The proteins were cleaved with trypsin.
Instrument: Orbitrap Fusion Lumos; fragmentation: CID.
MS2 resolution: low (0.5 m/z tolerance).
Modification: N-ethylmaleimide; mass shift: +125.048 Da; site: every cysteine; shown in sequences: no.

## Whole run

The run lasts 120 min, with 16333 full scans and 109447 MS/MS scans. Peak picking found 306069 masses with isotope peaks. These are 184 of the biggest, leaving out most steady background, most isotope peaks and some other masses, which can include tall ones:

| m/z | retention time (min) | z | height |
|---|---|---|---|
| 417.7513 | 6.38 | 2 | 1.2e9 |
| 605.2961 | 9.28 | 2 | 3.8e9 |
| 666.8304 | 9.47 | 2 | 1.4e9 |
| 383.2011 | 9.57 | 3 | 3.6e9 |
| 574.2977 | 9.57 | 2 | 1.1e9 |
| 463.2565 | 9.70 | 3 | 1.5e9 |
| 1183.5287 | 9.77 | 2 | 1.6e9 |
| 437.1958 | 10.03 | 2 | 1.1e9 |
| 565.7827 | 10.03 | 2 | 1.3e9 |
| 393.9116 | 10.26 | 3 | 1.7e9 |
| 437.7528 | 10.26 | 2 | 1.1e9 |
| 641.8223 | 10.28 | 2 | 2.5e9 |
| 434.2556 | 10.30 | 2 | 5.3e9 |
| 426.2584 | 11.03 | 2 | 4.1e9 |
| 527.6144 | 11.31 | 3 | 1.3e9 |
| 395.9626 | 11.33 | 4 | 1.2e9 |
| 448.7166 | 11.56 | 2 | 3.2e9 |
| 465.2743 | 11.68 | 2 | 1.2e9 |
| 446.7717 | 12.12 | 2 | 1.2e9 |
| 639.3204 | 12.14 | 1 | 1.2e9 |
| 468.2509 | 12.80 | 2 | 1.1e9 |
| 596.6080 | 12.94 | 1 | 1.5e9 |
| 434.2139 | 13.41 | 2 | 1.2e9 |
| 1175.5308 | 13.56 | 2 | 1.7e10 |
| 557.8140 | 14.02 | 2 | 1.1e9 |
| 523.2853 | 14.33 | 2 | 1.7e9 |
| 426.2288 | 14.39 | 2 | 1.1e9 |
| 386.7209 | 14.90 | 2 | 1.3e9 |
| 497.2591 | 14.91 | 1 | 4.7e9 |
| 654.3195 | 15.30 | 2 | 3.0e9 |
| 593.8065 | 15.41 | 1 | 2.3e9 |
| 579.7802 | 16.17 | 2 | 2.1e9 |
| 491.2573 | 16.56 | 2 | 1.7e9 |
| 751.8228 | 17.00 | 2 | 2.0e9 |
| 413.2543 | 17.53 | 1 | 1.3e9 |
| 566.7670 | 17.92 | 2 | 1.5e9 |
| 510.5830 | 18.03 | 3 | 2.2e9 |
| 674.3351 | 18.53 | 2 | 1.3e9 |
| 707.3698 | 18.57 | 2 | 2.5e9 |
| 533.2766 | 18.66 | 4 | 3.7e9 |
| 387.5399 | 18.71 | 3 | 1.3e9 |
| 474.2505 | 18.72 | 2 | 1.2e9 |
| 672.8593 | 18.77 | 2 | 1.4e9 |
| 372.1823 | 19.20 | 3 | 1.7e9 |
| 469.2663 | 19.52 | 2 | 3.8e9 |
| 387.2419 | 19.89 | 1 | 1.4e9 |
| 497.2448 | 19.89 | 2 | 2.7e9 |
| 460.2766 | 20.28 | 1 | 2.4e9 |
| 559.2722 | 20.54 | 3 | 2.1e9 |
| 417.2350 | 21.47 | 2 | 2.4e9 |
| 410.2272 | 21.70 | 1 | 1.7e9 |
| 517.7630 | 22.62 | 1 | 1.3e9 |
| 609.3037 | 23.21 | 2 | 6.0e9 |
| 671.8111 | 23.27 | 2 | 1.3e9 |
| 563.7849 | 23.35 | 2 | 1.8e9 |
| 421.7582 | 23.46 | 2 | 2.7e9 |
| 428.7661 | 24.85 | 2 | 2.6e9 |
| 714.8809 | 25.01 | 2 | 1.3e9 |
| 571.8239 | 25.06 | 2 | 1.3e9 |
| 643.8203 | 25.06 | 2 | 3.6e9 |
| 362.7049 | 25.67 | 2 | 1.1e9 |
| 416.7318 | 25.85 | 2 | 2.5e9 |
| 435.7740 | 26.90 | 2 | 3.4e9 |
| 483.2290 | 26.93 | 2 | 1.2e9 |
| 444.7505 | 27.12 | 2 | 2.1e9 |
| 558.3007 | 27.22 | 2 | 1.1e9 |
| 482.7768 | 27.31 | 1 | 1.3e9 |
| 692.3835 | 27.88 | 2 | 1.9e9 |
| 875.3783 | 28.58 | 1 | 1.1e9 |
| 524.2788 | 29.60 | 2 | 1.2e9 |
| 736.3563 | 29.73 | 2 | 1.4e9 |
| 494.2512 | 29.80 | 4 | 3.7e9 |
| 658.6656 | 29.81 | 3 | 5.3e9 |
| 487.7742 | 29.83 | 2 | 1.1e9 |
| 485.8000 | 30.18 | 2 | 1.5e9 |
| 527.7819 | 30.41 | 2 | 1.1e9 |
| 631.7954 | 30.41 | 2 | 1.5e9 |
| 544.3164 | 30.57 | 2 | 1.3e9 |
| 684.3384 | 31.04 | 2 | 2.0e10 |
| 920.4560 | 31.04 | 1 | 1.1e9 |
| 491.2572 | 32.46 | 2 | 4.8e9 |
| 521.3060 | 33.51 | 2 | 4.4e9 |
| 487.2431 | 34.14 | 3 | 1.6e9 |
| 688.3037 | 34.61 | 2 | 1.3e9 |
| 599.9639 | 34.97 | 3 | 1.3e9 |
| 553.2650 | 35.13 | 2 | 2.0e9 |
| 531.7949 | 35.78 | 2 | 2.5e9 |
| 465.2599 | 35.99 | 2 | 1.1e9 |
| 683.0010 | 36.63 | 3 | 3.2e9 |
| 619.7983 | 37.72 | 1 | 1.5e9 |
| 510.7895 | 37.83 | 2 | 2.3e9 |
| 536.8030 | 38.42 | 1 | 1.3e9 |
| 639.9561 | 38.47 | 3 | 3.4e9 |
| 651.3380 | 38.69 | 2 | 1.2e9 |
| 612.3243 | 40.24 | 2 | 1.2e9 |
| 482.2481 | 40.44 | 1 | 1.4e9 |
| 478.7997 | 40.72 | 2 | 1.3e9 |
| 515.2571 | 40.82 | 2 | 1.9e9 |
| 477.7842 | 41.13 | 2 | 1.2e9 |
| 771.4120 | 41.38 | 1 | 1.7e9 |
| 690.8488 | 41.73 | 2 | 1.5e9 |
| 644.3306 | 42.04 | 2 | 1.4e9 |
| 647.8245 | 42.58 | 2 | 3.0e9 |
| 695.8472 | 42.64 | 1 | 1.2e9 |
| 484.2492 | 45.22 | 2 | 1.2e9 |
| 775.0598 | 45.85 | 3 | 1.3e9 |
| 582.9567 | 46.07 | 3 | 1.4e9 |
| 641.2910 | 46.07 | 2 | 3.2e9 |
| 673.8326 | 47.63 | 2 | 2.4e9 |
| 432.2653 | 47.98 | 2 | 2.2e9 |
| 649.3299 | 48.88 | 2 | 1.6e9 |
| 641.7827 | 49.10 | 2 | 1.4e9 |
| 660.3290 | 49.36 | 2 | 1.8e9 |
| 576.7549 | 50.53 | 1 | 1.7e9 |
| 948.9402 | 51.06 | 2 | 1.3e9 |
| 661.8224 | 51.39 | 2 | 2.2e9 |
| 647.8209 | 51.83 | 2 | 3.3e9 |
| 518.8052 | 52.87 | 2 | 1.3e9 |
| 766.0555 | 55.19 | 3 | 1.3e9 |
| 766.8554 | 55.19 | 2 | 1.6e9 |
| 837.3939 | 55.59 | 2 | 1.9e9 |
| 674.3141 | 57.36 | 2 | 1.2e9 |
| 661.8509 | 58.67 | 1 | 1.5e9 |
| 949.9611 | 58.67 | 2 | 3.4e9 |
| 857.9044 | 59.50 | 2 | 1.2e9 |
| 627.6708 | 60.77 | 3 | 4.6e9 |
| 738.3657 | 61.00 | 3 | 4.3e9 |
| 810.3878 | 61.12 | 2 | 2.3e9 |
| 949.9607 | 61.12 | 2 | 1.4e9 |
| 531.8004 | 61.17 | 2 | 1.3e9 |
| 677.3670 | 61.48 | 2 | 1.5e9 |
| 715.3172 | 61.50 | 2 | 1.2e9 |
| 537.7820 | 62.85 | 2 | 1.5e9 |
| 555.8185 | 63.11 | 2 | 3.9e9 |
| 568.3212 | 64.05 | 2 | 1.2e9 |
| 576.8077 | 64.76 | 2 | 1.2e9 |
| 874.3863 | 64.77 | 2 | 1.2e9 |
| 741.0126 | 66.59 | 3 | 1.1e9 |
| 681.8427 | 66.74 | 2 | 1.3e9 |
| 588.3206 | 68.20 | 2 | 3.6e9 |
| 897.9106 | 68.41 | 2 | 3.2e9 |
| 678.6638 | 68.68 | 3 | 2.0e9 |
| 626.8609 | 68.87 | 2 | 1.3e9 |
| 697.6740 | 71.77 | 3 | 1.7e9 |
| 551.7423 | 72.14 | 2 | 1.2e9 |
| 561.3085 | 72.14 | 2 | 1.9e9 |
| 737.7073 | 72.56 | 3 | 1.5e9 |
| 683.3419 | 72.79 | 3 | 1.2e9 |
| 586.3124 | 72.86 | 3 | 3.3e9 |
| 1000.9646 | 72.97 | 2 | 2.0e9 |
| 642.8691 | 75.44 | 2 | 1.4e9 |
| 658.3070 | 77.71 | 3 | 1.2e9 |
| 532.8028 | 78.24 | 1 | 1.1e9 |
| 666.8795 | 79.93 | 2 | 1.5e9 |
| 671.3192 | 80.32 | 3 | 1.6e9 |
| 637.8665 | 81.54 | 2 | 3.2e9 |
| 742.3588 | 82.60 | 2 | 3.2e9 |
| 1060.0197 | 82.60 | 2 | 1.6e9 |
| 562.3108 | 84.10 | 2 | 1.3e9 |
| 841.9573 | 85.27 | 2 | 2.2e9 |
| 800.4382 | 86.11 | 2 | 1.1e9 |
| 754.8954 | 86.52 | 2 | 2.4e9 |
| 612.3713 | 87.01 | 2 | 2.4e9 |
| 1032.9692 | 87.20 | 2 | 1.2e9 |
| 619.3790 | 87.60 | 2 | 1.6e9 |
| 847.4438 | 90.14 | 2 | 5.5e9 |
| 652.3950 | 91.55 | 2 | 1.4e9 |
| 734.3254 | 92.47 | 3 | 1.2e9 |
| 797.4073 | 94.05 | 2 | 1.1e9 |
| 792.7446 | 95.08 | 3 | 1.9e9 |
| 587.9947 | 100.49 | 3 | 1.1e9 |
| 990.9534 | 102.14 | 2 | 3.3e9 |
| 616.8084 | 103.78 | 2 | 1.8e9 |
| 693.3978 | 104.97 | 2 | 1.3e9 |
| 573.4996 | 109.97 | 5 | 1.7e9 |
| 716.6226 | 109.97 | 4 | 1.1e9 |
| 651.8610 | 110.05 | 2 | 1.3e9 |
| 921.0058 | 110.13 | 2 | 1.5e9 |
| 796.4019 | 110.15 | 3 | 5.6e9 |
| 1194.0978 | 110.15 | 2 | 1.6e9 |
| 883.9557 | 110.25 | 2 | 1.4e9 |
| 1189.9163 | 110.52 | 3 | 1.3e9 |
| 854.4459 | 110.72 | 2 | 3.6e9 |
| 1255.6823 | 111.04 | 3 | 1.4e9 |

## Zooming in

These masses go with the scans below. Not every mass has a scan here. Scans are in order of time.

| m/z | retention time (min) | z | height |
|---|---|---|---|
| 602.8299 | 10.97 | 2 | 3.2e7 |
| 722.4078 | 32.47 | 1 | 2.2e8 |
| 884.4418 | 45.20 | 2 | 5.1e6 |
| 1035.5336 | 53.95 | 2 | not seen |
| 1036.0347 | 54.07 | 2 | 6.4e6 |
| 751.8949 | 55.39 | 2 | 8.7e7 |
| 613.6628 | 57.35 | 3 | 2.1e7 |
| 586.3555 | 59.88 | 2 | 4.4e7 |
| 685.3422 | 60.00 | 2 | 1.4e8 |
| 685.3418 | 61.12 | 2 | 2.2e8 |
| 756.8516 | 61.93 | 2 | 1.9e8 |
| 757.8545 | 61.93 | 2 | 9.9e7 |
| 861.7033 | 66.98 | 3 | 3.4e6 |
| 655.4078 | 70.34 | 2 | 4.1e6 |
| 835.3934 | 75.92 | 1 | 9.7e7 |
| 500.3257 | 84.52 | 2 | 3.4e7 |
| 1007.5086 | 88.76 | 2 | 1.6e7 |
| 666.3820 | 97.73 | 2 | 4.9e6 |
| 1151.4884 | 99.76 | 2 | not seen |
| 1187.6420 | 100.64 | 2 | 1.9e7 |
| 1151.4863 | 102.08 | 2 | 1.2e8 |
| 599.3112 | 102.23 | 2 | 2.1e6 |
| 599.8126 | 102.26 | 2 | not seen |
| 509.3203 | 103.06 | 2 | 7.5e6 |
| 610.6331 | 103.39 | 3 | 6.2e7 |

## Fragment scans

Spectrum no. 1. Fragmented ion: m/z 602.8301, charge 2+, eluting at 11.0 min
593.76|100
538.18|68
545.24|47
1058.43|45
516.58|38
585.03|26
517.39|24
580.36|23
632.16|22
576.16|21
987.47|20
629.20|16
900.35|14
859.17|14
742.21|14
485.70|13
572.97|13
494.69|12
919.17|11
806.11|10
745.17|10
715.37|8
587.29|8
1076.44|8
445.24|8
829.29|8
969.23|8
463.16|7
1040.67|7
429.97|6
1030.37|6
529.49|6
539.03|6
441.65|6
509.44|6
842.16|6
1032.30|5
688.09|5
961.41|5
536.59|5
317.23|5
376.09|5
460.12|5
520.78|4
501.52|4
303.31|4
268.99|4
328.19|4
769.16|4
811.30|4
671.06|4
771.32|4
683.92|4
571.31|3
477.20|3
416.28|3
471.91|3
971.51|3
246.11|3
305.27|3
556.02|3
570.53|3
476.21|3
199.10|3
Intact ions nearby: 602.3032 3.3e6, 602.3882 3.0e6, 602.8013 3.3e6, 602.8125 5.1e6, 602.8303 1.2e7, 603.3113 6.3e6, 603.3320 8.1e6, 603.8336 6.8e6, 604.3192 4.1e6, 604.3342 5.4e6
Interpretation: ERITELSASAK
How sure: 99%
Peak assignments:
  268.99 b2-NH3
  376.09 y4
  445.24 y5-H2O
  463.16 y5
  538.18 y10²⁺
  576.16 y6
  593.76 precursor-H2O²⁺
  629.20 b5
  742.21 b6
  806.11 y8
  811.30 b7-H2O
  829.29 b7
  900.35 b8
  919.17 y9
  969.23 b9-H2O
  987.47 b9
  1030.37 a10
  1058.43 b10

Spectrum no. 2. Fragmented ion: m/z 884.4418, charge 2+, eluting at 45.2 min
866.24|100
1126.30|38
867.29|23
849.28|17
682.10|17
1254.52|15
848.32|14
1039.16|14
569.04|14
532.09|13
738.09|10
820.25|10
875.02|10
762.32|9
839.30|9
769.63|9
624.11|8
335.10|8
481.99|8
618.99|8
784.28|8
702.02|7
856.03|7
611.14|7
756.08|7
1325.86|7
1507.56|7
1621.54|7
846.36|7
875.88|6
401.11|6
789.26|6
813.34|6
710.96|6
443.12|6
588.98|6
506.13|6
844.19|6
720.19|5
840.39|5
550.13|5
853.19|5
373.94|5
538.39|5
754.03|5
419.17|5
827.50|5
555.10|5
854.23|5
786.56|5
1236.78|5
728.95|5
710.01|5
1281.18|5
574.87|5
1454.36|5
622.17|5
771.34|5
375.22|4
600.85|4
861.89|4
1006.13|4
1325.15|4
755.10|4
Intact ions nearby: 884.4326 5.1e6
Interpretation: ISLEAQSYNTESAINK
How sure: 99%
Peak assignments:
  373.94 y3
  443.12 b4
  532.09 y5
  624.11 b6-H2O
  762.32 y7
  784.28 y14²⁺
  1039.16 y9
  1126.30 y10
  1254.52 y11
  1507.56 b14
  1621.54 b15

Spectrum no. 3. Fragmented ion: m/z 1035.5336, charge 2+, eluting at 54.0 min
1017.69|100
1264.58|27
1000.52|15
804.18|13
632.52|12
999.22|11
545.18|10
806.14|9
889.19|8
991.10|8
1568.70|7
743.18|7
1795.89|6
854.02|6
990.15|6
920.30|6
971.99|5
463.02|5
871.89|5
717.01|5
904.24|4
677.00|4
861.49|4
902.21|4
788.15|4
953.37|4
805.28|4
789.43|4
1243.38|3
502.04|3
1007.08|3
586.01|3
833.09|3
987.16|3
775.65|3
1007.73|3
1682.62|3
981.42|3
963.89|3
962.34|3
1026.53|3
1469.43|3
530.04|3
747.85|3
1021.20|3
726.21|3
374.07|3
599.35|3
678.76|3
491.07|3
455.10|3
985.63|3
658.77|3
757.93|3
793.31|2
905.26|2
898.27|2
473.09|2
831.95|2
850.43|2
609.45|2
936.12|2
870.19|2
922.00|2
Interpretation: VTFDVEDGPRGPQAVNIQK
How sure: 90%
Peak assignments:
  463.02 b4
  502.04 y4
  545.18 b5-NH3
  632.52 y12²⁺
  788.15 b7-H2O
  804.18 y15²⁺
  806.14 b7
  1026.53 precursor-H2O²⁺
  1264.58 y12
  1469.43 b14
  1568.70 b15
  1682.62 b16
  1795.89 b17

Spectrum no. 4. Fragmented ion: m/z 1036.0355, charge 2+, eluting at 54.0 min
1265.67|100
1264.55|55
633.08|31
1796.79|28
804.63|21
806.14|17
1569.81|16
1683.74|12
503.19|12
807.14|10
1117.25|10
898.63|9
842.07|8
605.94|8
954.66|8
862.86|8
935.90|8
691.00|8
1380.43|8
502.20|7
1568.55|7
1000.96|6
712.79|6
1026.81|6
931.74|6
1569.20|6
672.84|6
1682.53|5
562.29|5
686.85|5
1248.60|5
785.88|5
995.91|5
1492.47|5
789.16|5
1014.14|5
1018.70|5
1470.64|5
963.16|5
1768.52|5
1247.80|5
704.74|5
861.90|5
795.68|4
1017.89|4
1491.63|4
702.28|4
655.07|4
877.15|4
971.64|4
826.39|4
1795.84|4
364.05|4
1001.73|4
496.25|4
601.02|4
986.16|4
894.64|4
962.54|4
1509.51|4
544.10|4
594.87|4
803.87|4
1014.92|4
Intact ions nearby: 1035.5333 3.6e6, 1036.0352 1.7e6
Interpretation: VTFDVEDGPRGPQAVNIQK selected as M+1
How sure: 98%
Peak assignments:
  502.20 y4
  544.10 b5-H2O
  562.29 b5
  601.02 y5
  633.08 y12²⁺
  804.63 y15²⁺
  806.14 b7
  807.14 b7 iso1
  842.07 b16²⁺
  861.90 y16²⁺
  898.63 b17²⁺
  1264.55 y12
  1380.43 b13-H2O
  1491.63 y14-NH3
  1568.55 b15
  1682.53 b16
  1795.84 b17

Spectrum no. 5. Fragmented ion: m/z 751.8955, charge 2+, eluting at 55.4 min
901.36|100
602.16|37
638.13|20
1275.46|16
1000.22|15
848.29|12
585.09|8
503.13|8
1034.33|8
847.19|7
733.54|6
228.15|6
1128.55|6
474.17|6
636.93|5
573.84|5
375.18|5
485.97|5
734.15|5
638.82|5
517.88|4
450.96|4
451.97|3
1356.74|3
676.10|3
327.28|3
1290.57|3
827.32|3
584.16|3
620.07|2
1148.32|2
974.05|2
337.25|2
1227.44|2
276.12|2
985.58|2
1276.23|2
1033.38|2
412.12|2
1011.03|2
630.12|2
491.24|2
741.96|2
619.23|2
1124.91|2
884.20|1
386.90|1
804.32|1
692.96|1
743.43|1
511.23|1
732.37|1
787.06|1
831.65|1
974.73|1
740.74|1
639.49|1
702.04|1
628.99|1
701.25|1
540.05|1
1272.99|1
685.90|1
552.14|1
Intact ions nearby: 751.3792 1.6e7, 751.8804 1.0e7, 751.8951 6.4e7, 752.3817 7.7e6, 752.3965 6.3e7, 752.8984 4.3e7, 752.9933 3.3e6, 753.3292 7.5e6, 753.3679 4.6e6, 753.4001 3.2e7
Interpretation: VQFQVPQGTELEK
How sure: 99%
Peak assignments:
  228.15 b2
  375.18 b3
  485.97 b4-NH3
  503.13 b4
  584.16 b5-H2O
  585.09 b5-NH3
  602.16 b5
  638.13 y11²⁺
  676.10 y6
  827.32 b7
  901.36 y8
  1000.22 y9
  1128.55 y10
  1275.46 y11
  1356.74 b12

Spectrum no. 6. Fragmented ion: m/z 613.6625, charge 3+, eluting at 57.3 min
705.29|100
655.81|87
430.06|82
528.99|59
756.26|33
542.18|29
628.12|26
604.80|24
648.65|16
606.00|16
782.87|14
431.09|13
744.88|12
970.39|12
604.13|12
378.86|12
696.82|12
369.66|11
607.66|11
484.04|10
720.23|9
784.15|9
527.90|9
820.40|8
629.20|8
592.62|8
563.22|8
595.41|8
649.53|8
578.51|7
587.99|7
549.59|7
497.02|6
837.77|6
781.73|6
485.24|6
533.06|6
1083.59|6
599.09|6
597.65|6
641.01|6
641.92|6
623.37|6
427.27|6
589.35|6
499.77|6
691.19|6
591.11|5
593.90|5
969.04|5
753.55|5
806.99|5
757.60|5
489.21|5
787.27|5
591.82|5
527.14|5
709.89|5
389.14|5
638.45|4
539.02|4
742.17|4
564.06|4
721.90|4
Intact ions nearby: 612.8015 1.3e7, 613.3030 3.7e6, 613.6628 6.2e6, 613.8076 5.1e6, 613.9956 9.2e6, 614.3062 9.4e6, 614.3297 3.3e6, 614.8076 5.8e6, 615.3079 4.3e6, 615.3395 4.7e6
Interpretation: LYHLEQEGIQVVPSAR
How sure: 99%
Peak assignments:
  378.86 y7²⁺
  430.06 y4
  431.09 y4 iso1
  527.14 b4
  528.99 y5
  542.18 b9²⁺
  592.62 y11²⁺
  607.66 precursor-H2O³⁺
  628.12 y6
  629.20 y6 iso1
  655.81 b11²⁺
  696.82 b12-NH3²⁺ or b12-H2O²⁺
  705.29 b12²⁺
  744.88 b13-H2O²⁺
  756.26 y7
  781.73 y14²⁺
  784.15 b6
  970.39 b8

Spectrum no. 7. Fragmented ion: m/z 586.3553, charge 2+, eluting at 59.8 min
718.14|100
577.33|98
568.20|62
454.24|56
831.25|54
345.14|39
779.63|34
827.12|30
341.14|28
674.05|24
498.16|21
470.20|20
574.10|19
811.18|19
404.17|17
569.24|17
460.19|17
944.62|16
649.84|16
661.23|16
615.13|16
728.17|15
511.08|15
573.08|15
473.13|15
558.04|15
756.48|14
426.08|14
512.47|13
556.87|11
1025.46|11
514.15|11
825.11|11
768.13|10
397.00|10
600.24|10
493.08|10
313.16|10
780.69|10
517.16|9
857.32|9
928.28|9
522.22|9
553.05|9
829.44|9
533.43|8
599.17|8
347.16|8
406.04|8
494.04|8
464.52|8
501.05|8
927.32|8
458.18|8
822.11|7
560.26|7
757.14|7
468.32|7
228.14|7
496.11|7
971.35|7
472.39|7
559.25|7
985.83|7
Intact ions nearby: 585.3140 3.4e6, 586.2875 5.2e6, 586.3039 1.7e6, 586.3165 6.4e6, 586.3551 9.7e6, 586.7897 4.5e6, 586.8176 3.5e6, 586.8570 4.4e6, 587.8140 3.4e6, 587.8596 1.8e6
Interpretation: AGVIIGSGIGSLK
How sure: 99%
Peak assignments:
  228.14 b3
  313.16 a4
  341.14 b4
  347.16 y3
  404.17 y4
  426.08 a5
  454.24 b5
  493.08 b6-H2O
  511.08 b6
  517.16 y5
  522.22 y11²⁺
  574.10 y6
  577.33 precursor-H2O²⁺
  661.23 y7
  718.14 y8
  768.13 b9
  831.25 y9
  927.32 y10-NH3
  944.62 y10
  1025.46 b12

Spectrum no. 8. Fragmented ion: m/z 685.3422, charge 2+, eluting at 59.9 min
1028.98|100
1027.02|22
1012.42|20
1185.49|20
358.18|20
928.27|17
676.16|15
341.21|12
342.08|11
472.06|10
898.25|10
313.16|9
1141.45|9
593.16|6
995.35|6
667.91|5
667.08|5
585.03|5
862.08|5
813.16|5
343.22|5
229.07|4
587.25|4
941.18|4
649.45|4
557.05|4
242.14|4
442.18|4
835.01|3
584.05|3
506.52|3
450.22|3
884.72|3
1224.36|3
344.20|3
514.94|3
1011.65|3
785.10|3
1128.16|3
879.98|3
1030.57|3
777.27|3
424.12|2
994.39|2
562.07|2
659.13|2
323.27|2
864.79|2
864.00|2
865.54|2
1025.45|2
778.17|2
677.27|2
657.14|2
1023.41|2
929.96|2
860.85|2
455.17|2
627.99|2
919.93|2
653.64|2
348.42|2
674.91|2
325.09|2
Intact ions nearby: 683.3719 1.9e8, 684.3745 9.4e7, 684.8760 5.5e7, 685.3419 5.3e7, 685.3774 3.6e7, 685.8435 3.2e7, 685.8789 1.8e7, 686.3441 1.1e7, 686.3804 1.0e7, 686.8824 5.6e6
Interpretation: ALGVTDCLNPNK
How sure: 99%
Peak assignments:
  242.14 b3
  313.16 a4
  341.21 b4
  358.18 y3
  424.12 b5-H2O
  442.18 b5
  472.06 y4
  557.05 b6
  585.03 y5
  593.16 y10²⁺
  676.16 precursor-H2O²⁺
  785.10 b7
  813.16 y6
  898.25 b8
  928.27 y7
  994.39 b9-H2O
  995.35 b9-NH3
  1012.42 b9
  1028.98 y8
  1185.49 y10

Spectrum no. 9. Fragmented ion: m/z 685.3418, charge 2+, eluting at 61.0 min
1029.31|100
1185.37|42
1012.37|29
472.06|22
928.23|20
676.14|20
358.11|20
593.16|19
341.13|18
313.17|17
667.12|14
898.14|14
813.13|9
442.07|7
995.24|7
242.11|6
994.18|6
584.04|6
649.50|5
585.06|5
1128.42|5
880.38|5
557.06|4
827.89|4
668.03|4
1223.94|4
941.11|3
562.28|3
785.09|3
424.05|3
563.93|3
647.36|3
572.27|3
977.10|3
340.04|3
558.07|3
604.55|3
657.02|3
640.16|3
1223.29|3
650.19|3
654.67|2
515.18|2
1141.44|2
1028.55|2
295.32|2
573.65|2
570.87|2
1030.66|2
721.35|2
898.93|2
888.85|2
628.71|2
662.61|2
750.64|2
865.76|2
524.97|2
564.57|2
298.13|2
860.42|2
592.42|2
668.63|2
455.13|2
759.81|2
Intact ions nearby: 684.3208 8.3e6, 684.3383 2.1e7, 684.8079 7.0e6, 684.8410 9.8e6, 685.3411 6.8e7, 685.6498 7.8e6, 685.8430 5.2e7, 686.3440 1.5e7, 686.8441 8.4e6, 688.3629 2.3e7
Same precursor as scan 8. Recurring here: that scan's b9, y3, y4, y6, y7, y8, y10 and y10²⁺.
Interpretation: ALGVTDCLNPNK
How sure: 99%
Peak assignments:
  242.11 b3
  313.17 a4
  340.04 y3-H2O
  341.13 b4
  358.11 y3
  424.05 b5-H2O
  442.07 b5
  472.06 y4
  515.18 y8²⁺
  557.06 b6
  593.16 y10²⁺
  676.14 precursor-H2O²⁺
  785.09 b7
  813.13 y6
  880.38 b8-H2O
  898.14 b8
  928.23 y7
  994.18 b9-H2O
  995.24 b9-NH3
  1012.37 b9
  1029.31 y8
  1128.42 y9
  1185.37 y10
  1223.29 b11

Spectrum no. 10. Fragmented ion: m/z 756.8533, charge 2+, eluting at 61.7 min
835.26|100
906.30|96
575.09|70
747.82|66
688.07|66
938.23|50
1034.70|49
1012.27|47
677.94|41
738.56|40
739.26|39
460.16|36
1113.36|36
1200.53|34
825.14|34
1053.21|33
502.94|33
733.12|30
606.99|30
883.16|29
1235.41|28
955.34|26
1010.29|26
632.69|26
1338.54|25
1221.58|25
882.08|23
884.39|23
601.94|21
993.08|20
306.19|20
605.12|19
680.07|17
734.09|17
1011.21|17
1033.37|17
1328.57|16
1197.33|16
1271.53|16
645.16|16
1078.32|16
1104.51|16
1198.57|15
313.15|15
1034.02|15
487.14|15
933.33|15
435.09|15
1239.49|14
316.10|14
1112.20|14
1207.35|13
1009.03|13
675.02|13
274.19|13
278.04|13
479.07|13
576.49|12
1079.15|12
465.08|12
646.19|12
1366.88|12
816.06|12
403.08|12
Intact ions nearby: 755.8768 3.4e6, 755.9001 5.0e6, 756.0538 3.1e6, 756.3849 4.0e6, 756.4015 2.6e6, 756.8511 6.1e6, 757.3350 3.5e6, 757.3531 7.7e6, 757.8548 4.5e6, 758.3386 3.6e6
Interpretation: GEEYQAFLDGEVR
How sure: 99%
Peak assignments:
  274.19 y2
  316.10 b3
  403.08 y3
  460.16 y4
  479.07 b4
  575.09 y5
  606.99 b5
  677.94 b6
  688.07 y6
  747.82 precursor-H2O²⁺
  825.14 b7
  835.26 y7
  906.30 y8
  938.23 b8
  1034.70 y9
  1053.21 b9
  1197.33 y10
  1239.49 b11
  1338.54 b12

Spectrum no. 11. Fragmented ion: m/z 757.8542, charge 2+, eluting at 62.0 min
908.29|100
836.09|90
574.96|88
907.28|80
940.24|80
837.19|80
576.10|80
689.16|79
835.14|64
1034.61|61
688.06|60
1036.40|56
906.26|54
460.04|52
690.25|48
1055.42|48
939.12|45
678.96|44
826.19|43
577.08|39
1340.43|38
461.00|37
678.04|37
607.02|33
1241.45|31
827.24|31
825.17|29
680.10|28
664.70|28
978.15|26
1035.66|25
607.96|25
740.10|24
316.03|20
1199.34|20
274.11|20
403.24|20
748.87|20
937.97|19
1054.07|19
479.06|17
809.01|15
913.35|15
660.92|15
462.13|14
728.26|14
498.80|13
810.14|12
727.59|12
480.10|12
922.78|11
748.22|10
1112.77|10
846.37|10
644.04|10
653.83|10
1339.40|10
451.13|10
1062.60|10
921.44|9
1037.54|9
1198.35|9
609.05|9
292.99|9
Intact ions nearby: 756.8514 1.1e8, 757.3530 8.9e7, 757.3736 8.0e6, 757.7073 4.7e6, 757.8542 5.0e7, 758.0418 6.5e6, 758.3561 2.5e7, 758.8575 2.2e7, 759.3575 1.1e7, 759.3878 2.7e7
Interpretation: GEEYQAFLDGEVR selected as M+2
How sure: 99%
Peak assignments:
  274.11 y2
  316.03 b3
  403.24 y3
  451.13 a4
  460.04 y4
  479.06 b4
  574.96 y5
  607.02 b5
  660.92 b6-NH3
  678.04 b6
  688.06 y6
  728.26 y12²⁺
  825.17 b7
  835.14 y7
  906.26 y8
  1034.61 y9
  1035.66 y9 iso1

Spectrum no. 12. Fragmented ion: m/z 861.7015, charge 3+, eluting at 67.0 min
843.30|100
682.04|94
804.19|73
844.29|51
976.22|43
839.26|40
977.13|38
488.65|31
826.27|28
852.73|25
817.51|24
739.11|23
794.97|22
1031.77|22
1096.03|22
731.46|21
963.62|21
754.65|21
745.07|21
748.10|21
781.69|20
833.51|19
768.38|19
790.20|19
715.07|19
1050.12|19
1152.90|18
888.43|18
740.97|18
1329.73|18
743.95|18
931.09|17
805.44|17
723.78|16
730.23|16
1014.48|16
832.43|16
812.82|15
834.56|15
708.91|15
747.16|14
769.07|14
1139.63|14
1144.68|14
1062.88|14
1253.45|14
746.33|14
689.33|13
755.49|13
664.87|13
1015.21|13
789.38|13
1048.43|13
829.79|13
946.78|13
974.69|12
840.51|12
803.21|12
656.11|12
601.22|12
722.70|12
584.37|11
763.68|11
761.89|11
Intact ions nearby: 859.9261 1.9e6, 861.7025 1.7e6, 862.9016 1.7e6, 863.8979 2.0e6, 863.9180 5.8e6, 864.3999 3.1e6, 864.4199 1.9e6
Interpretation: DYLENGNISHSVNYPDCNMGSK selected as M+1
How sure: 80%
Next best: DYLEN[Deamidated]GNISHSVNYPDCNMGSK (5%)
Peak assignments, assuming the first:
  488.65 y8²⁺
  722.70 b13²⁺
  746.33 y6-H2O
  804.19 b14²⁺
  832.43 y14²⁺
  843.30 b15-H2O²⁺
  852.73 b15²⁺
  974.69 y17²⁺
  976.22 y8
  1031.77 y18²⁺
  1096.03 y19²⁺
  1139.63 y9
  1152.90 y20²⁺
  1253.45 y10
  1329.73 b12

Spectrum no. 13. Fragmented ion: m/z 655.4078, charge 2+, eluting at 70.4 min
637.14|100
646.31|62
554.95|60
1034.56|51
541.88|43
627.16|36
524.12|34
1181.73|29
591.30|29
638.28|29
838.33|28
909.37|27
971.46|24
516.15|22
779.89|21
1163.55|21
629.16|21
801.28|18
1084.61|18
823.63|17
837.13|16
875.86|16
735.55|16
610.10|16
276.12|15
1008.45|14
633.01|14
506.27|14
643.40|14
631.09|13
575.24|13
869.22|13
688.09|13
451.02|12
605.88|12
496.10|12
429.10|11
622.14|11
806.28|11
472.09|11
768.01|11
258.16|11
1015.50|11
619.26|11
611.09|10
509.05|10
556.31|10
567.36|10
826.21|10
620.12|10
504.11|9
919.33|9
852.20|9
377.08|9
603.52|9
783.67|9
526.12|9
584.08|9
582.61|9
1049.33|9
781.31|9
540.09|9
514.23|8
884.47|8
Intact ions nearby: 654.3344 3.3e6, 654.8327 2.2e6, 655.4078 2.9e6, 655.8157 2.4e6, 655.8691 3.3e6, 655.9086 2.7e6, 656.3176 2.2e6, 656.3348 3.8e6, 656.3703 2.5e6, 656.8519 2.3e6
Interpretation: KPLGLLIALDEK
How sure: 99%
Peak assignments:
  258.16 y2-H2O
  276.12 y2
  504.11 y4
  575.24 y5
  591.30 y11²⁺
  646.31 precursor-H2O²⁺
  735.55 b7
  801.28 y7
  971.46 y9
  1034.56 b10
  1084.61 y10
  1163.55 b11
  1181.73 y11

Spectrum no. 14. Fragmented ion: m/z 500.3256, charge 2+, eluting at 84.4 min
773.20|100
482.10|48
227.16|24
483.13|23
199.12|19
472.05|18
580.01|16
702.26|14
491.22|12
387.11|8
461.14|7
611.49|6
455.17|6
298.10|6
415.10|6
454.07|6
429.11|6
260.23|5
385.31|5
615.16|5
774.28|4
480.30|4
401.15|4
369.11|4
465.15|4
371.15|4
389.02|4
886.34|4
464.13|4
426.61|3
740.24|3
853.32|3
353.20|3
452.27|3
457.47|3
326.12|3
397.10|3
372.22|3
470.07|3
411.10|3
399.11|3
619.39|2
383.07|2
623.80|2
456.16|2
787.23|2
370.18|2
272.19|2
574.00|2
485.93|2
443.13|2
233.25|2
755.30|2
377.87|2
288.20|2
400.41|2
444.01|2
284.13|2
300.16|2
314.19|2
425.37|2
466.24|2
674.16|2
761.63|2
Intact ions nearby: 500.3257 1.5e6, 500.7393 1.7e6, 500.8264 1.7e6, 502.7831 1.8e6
Interpretation: LLASLLEIK
How sure: 99%
Peak assignments:
  199.12 a2
  227.16 b2
  260.23 y2
  298.10 b3
  371.15 y3-H2O
  385.31 b4
  480.30 b5-H2O
  491.22 precursor-H2O²⁺
  611.49 b6
  702.26 y6
  773.20 y7
  774.28 y7 iso1

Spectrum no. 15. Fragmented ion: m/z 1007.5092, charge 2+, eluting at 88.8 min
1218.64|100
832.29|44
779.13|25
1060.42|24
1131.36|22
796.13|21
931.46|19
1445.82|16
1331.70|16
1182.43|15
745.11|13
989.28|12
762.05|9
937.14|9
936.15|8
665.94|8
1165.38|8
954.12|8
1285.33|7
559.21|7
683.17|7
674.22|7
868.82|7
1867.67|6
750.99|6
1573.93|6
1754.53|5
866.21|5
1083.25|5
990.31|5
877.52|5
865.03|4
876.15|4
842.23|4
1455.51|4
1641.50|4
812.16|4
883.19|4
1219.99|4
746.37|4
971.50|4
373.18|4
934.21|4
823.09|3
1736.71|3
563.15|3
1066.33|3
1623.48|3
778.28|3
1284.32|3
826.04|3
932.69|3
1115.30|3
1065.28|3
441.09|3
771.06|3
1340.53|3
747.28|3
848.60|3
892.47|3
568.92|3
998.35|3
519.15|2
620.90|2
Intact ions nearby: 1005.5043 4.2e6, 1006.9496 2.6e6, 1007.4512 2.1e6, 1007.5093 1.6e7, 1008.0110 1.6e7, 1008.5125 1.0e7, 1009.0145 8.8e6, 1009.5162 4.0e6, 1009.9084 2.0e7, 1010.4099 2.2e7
Interpretation: YNYQNISAEVSADSVLIK
How sure: 99%
Peak assignments:
  373.18 y3
  441.09 b3
  559.21 y5
  568.92 b4
  665.94 b5-NH3
  674.22 y6
  683.17 b5
  745.11 y7
  778.28 b6-H2O
  779.13 b6-NH3
  796.13 b6
  832.29 y8
  866.21 b7-NH3
  868.82 y16²⁺
  883.19 b7
  931.46 y9
  936.15 b8-H2O
  937.14 b8-NH3
  954.12 b8
  998.35 precursor-H2O²⁺
  1060.42 y10
  1065.28 b9-H2O
  1066.33 b9-NH3
  1083.25 b9
  1131.36 y11
  1165.38 b10-NH3
  1182.43 b10
  1218.64 y12
  1331.70 y13
  1340.53 b12
  1445.82 y14
  1455.51 b13
  1623.48 b15-H2O
  1641.50 b15
  1754.53 b16
  1867.67 b17

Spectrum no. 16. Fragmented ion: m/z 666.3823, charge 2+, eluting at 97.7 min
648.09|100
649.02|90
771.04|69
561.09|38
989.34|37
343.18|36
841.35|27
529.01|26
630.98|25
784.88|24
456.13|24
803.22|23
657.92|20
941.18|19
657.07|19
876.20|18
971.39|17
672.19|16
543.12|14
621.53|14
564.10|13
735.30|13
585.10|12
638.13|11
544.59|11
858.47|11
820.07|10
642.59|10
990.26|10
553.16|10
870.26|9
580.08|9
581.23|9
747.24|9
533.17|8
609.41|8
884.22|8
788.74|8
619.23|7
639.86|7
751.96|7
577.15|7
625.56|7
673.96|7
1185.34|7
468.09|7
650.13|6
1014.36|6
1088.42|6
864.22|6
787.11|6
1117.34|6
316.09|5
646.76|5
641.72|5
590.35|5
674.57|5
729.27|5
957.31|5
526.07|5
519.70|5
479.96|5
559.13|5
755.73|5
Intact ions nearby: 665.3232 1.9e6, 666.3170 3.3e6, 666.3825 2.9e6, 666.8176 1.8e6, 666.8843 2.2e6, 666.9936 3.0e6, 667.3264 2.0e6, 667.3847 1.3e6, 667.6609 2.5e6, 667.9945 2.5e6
Interpretation: GFLGSVVSEIPVK
How sure: 99%
Peak assignments:
  343.18 y3
  456.13 y4
  533.17 a6
  543.12 b6-H2O
  561.09 b6
  564.10 y11²⁺
  585.10 y5
  657.07 precursor-H2O²⁺
  672.19 y6
  729.27 b8-H2O
  747.24 b8
  870.26 y8
  876.20 b9
  957.31 y9
  971.39 b10-H2O
  989.34 b10
  990.26 b10 iso1
  1014.36 y10
  1185.34 b12

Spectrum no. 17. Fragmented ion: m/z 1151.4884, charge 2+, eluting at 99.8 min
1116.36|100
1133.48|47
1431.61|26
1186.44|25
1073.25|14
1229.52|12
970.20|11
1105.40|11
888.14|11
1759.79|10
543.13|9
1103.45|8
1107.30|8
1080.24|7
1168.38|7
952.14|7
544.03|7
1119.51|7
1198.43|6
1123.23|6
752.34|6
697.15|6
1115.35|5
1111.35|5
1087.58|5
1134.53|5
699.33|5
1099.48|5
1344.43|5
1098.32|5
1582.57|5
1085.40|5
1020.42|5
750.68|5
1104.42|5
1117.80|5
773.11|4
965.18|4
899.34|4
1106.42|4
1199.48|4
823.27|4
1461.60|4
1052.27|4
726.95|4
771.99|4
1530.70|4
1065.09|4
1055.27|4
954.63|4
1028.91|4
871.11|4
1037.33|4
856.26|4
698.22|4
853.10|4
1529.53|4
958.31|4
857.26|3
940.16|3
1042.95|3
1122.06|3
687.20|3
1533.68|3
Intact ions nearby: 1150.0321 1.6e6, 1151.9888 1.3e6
Interpretation: ICDGEEVSDIPMDGYWYGK
How sure: 90%
Peak assignments:
  699.33 y5-NH3
  773.11 y6
  888.14 y7
  940.16 b8-H2O
  958.31 b8
  1055.27 b9-H2O
  1073.25 b9
  1098.32 y9-H2O
  1116.36 y9
  1168.38 b10-H2O
  1186.44 b10
  1229.52 y10
  1344.43 y11
  1431.61 y12
  1529.53 b13
  1530.70 y13

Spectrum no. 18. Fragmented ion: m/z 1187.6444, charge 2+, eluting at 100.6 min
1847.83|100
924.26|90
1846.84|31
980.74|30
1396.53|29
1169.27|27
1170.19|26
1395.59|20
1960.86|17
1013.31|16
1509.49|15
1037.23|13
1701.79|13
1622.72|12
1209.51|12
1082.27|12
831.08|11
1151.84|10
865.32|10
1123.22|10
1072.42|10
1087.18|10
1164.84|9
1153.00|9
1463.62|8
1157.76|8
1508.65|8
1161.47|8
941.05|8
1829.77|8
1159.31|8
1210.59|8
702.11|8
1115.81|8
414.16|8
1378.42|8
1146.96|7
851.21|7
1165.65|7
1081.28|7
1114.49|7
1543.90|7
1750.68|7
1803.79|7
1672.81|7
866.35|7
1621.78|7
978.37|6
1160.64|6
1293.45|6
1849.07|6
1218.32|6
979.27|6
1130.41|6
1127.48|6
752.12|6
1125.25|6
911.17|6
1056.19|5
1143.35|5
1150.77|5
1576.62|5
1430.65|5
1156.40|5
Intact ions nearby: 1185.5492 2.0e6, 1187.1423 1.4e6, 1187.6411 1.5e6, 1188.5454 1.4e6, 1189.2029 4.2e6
Interpretation: NSVILPGALIGEGAHIENQVVDK selected as M+1
How sure: 85%
Next best: N[Deamidated]SVILPGALIGEGAHIENQVVDK (10%)
Peak assignments, assuming the first:
  414.16 b4
  702.11 y6
  831.08 y7
  865.32 b9
  866.35 b9 iso1
  924.26 y18²⁺
  978.37 b10
  980.74 y19²⁺
  1037.23 y20²⁺
  1081.28 y9
  1164.84 b12
  1165.65 b12 iso1
  1209.51 y11
  1210.59 y11 iso1
  1378.42 y13-NH3
  1395.59 y13
  1508.65 y14
  1621.78 y15
  1829.77 y18-NH3
  1846.84 y18

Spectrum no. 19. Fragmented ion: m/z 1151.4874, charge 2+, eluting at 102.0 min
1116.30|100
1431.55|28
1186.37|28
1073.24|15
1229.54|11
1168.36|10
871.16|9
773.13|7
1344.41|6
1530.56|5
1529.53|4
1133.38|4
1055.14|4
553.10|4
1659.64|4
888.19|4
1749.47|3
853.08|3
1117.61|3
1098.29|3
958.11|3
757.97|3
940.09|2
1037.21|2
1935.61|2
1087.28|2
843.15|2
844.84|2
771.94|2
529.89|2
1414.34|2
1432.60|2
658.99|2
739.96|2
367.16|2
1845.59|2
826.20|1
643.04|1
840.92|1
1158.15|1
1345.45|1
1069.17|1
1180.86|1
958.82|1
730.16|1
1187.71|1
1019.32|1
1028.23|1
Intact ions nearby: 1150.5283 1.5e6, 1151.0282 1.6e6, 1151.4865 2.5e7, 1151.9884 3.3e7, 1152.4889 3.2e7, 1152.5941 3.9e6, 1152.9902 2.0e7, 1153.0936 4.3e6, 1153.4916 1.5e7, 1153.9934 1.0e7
Same precursor as scan 17, but 2 min later. Shared peaks include that scan's b13, y6, y7, y9, y10, y11, y12 and y13.
Interpretation: ICDGEEVSDIPMDGYWYGK
How sure: 99%
Peak assignments:
  553.10 y4
  643.04 b5
  773.13 y6
  843.15 a7
  853.08 b7-H2O
  871.16 b7
  888.19 y7
  940.09 b8-H2O
  958.11 b8
  1019.32 y8
  1055.14 b9-H2O
  1073.24 b9
  1098.29 y9-H2O
  1116.30 y9
  1168.36 b10-H2O
  1186.37 b10
  1229.54 y10
  1344.41 y11
  1345.45 y11 iso1
  1431.55 y12
  1432.60 y12 iso1
  1529.53 b13
  1530.56 y13
  1659.64 y14
  1749.47 b15
  1935.61 b16

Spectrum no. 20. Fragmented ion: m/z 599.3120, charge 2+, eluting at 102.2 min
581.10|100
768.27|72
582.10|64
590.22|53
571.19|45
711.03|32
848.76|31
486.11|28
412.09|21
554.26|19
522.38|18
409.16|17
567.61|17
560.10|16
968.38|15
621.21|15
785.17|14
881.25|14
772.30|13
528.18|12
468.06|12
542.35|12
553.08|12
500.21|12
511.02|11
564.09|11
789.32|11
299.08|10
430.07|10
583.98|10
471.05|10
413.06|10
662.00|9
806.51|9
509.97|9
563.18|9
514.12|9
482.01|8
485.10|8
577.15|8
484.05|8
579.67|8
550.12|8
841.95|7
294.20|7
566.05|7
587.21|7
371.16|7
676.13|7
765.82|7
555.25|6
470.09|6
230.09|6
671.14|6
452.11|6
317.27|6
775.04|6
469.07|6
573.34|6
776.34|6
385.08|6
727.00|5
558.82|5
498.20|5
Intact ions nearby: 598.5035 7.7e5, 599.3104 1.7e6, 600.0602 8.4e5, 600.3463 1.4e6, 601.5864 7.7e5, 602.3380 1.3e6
Interpretation: DNSIFVLDFK
How sure: 95%
Peak assignments:
  230.09 b2
  294.20 y2
  299.08 b3-H2O
  409.16 y3
  412.09 b4-H2O
  430.07 b4
  522.38 y4
  560.10 b5-NH3
  577.15 b5
  590.22 precursor-H2O²⁺
  621.21 y5
  676.13 b6
  768.27 y6
  772.30 b7-NH3
  789.32 b7
  881.25 y7
  968.38 y8

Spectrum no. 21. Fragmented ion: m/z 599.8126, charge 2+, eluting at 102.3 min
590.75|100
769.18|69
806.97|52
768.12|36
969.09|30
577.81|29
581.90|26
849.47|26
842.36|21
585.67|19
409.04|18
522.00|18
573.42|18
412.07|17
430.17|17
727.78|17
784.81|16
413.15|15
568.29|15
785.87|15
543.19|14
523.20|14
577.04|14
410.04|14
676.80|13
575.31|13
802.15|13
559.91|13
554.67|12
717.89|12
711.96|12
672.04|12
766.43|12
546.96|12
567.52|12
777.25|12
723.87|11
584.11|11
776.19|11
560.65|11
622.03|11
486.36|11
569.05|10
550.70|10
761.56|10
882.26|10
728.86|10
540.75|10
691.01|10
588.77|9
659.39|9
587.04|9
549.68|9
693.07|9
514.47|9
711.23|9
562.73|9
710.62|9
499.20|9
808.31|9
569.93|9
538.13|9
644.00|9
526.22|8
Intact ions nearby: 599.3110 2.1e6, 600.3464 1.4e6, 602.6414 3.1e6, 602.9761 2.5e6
Interpretation: DNSIFVLDFK selected as M+1
How sure: 35%
Peak assignments:
  409.04 y3
  412.07 b4-H2O
  430.17 b4
  522.00 y4
  577.04 b5
  768.12 y6

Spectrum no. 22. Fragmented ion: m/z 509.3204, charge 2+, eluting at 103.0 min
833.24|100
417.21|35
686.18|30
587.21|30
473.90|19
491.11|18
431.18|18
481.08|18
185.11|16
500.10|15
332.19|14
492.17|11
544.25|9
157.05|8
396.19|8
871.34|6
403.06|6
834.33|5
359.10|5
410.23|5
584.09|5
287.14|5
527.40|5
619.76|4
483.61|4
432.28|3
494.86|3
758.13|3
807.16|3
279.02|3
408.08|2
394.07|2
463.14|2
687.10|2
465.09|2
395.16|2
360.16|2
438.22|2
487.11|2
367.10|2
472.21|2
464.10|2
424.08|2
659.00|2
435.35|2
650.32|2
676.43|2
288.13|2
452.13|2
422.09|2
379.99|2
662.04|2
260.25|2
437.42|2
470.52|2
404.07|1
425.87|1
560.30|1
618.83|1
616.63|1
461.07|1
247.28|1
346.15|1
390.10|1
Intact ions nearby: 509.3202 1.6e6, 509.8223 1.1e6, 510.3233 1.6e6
Interpretation: ALFVIDVLK
How sure: 99%
Peak assignments:
  157.05 a2
  185.11 b2
  332.19 b3
  359.10 y3
  417.21 y7²⁺
  431.18 b4
  432.28 b4 iso1
  473.90 y8²⁺ or y4
  500.10 precursor-H2O²⁺
  544.25 b5
  587.21 y5
  686.18 y6
  687.10 y6 iso1
  758.13 b7
  833.24 y7
  834.33 y7 iso1
  871.34 b8

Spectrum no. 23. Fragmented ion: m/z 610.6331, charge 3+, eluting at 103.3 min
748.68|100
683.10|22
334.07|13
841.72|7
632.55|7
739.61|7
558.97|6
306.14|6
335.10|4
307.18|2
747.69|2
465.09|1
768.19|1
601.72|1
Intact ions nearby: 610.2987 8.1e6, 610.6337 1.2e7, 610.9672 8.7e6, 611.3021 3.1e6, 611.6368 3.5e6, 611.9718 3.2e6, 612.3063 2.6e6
Interpretation: FWMTFGQEYLTHLR selected as M+1
How sure: 90%
Peak assignments:
  306.14 a2
  334.07 b2
  558.97 y9²⁺
  632.55 y10²⁺
  683.10 y11²⁺
  739.61 y12-H2O²⁺
  748.68 y12²⁺
  841.72 y13²⁺

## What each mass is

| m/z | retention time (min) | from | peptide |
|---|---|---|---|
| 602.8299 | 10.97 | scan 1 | ERITELSASAK |
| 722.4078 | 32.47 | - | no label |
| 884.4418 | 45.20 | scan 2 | ISLEAQSYNTESAINK |
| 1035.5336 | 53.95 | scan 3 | VTFDVEDGPRGPQAVNIQK |
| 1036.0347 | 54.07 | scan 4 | VTFDVEDGPRGPQAVNIQK selected as M+1 |
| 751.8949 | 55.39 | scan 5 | VQFQVPQGTELEK |
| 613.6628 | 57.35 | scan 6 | LYHLEQEGIQVVPSAR |
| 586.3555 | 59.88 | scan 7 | AGVIIGSGIGSLK |
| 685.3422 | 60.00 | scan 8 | ALGVTDCLNPNK |
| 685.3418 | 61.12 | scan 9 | ALGVTDCLNPNK |
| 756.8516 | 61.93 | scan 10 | GEEYQAFLDGEVR |
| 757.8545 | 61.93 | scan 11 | GEEYQAFLDGEVR selected as M+2 |
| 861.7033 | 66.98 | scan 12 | DYLENGNISHSVNYPDCNMGSK selected as M+1 (uncertain) |
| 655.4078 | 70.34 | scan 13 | KPLGLLIALDEK |
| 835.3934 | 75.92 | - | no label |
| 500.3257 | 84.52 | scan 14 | LLASLLEIK |
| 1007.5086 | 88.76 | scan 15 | YNYQNISAEVSADSVLIK |
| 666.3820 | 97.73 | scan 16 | GFLGSVVSEIPVK |
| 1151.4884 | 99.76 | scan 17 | ICDGEEVSDIPMDGYWYGK |
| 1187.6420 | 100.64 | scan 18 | NSVILPGALIGEGAHIENQVVDK selected as M+1 |
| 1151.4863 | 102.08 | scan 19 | ICDGEEVSDIPMDGYWYGK |
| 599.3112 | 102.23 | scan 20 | DNSIFVLDFK |
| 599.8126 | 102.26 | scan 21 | DNSIFVLDFK selected as M+1 (only a guess) |
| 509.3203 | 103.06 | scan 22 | ALFVIDVLK |
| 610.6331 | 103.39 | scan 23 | FWMTFGQEYLTHLR selected as M+1 |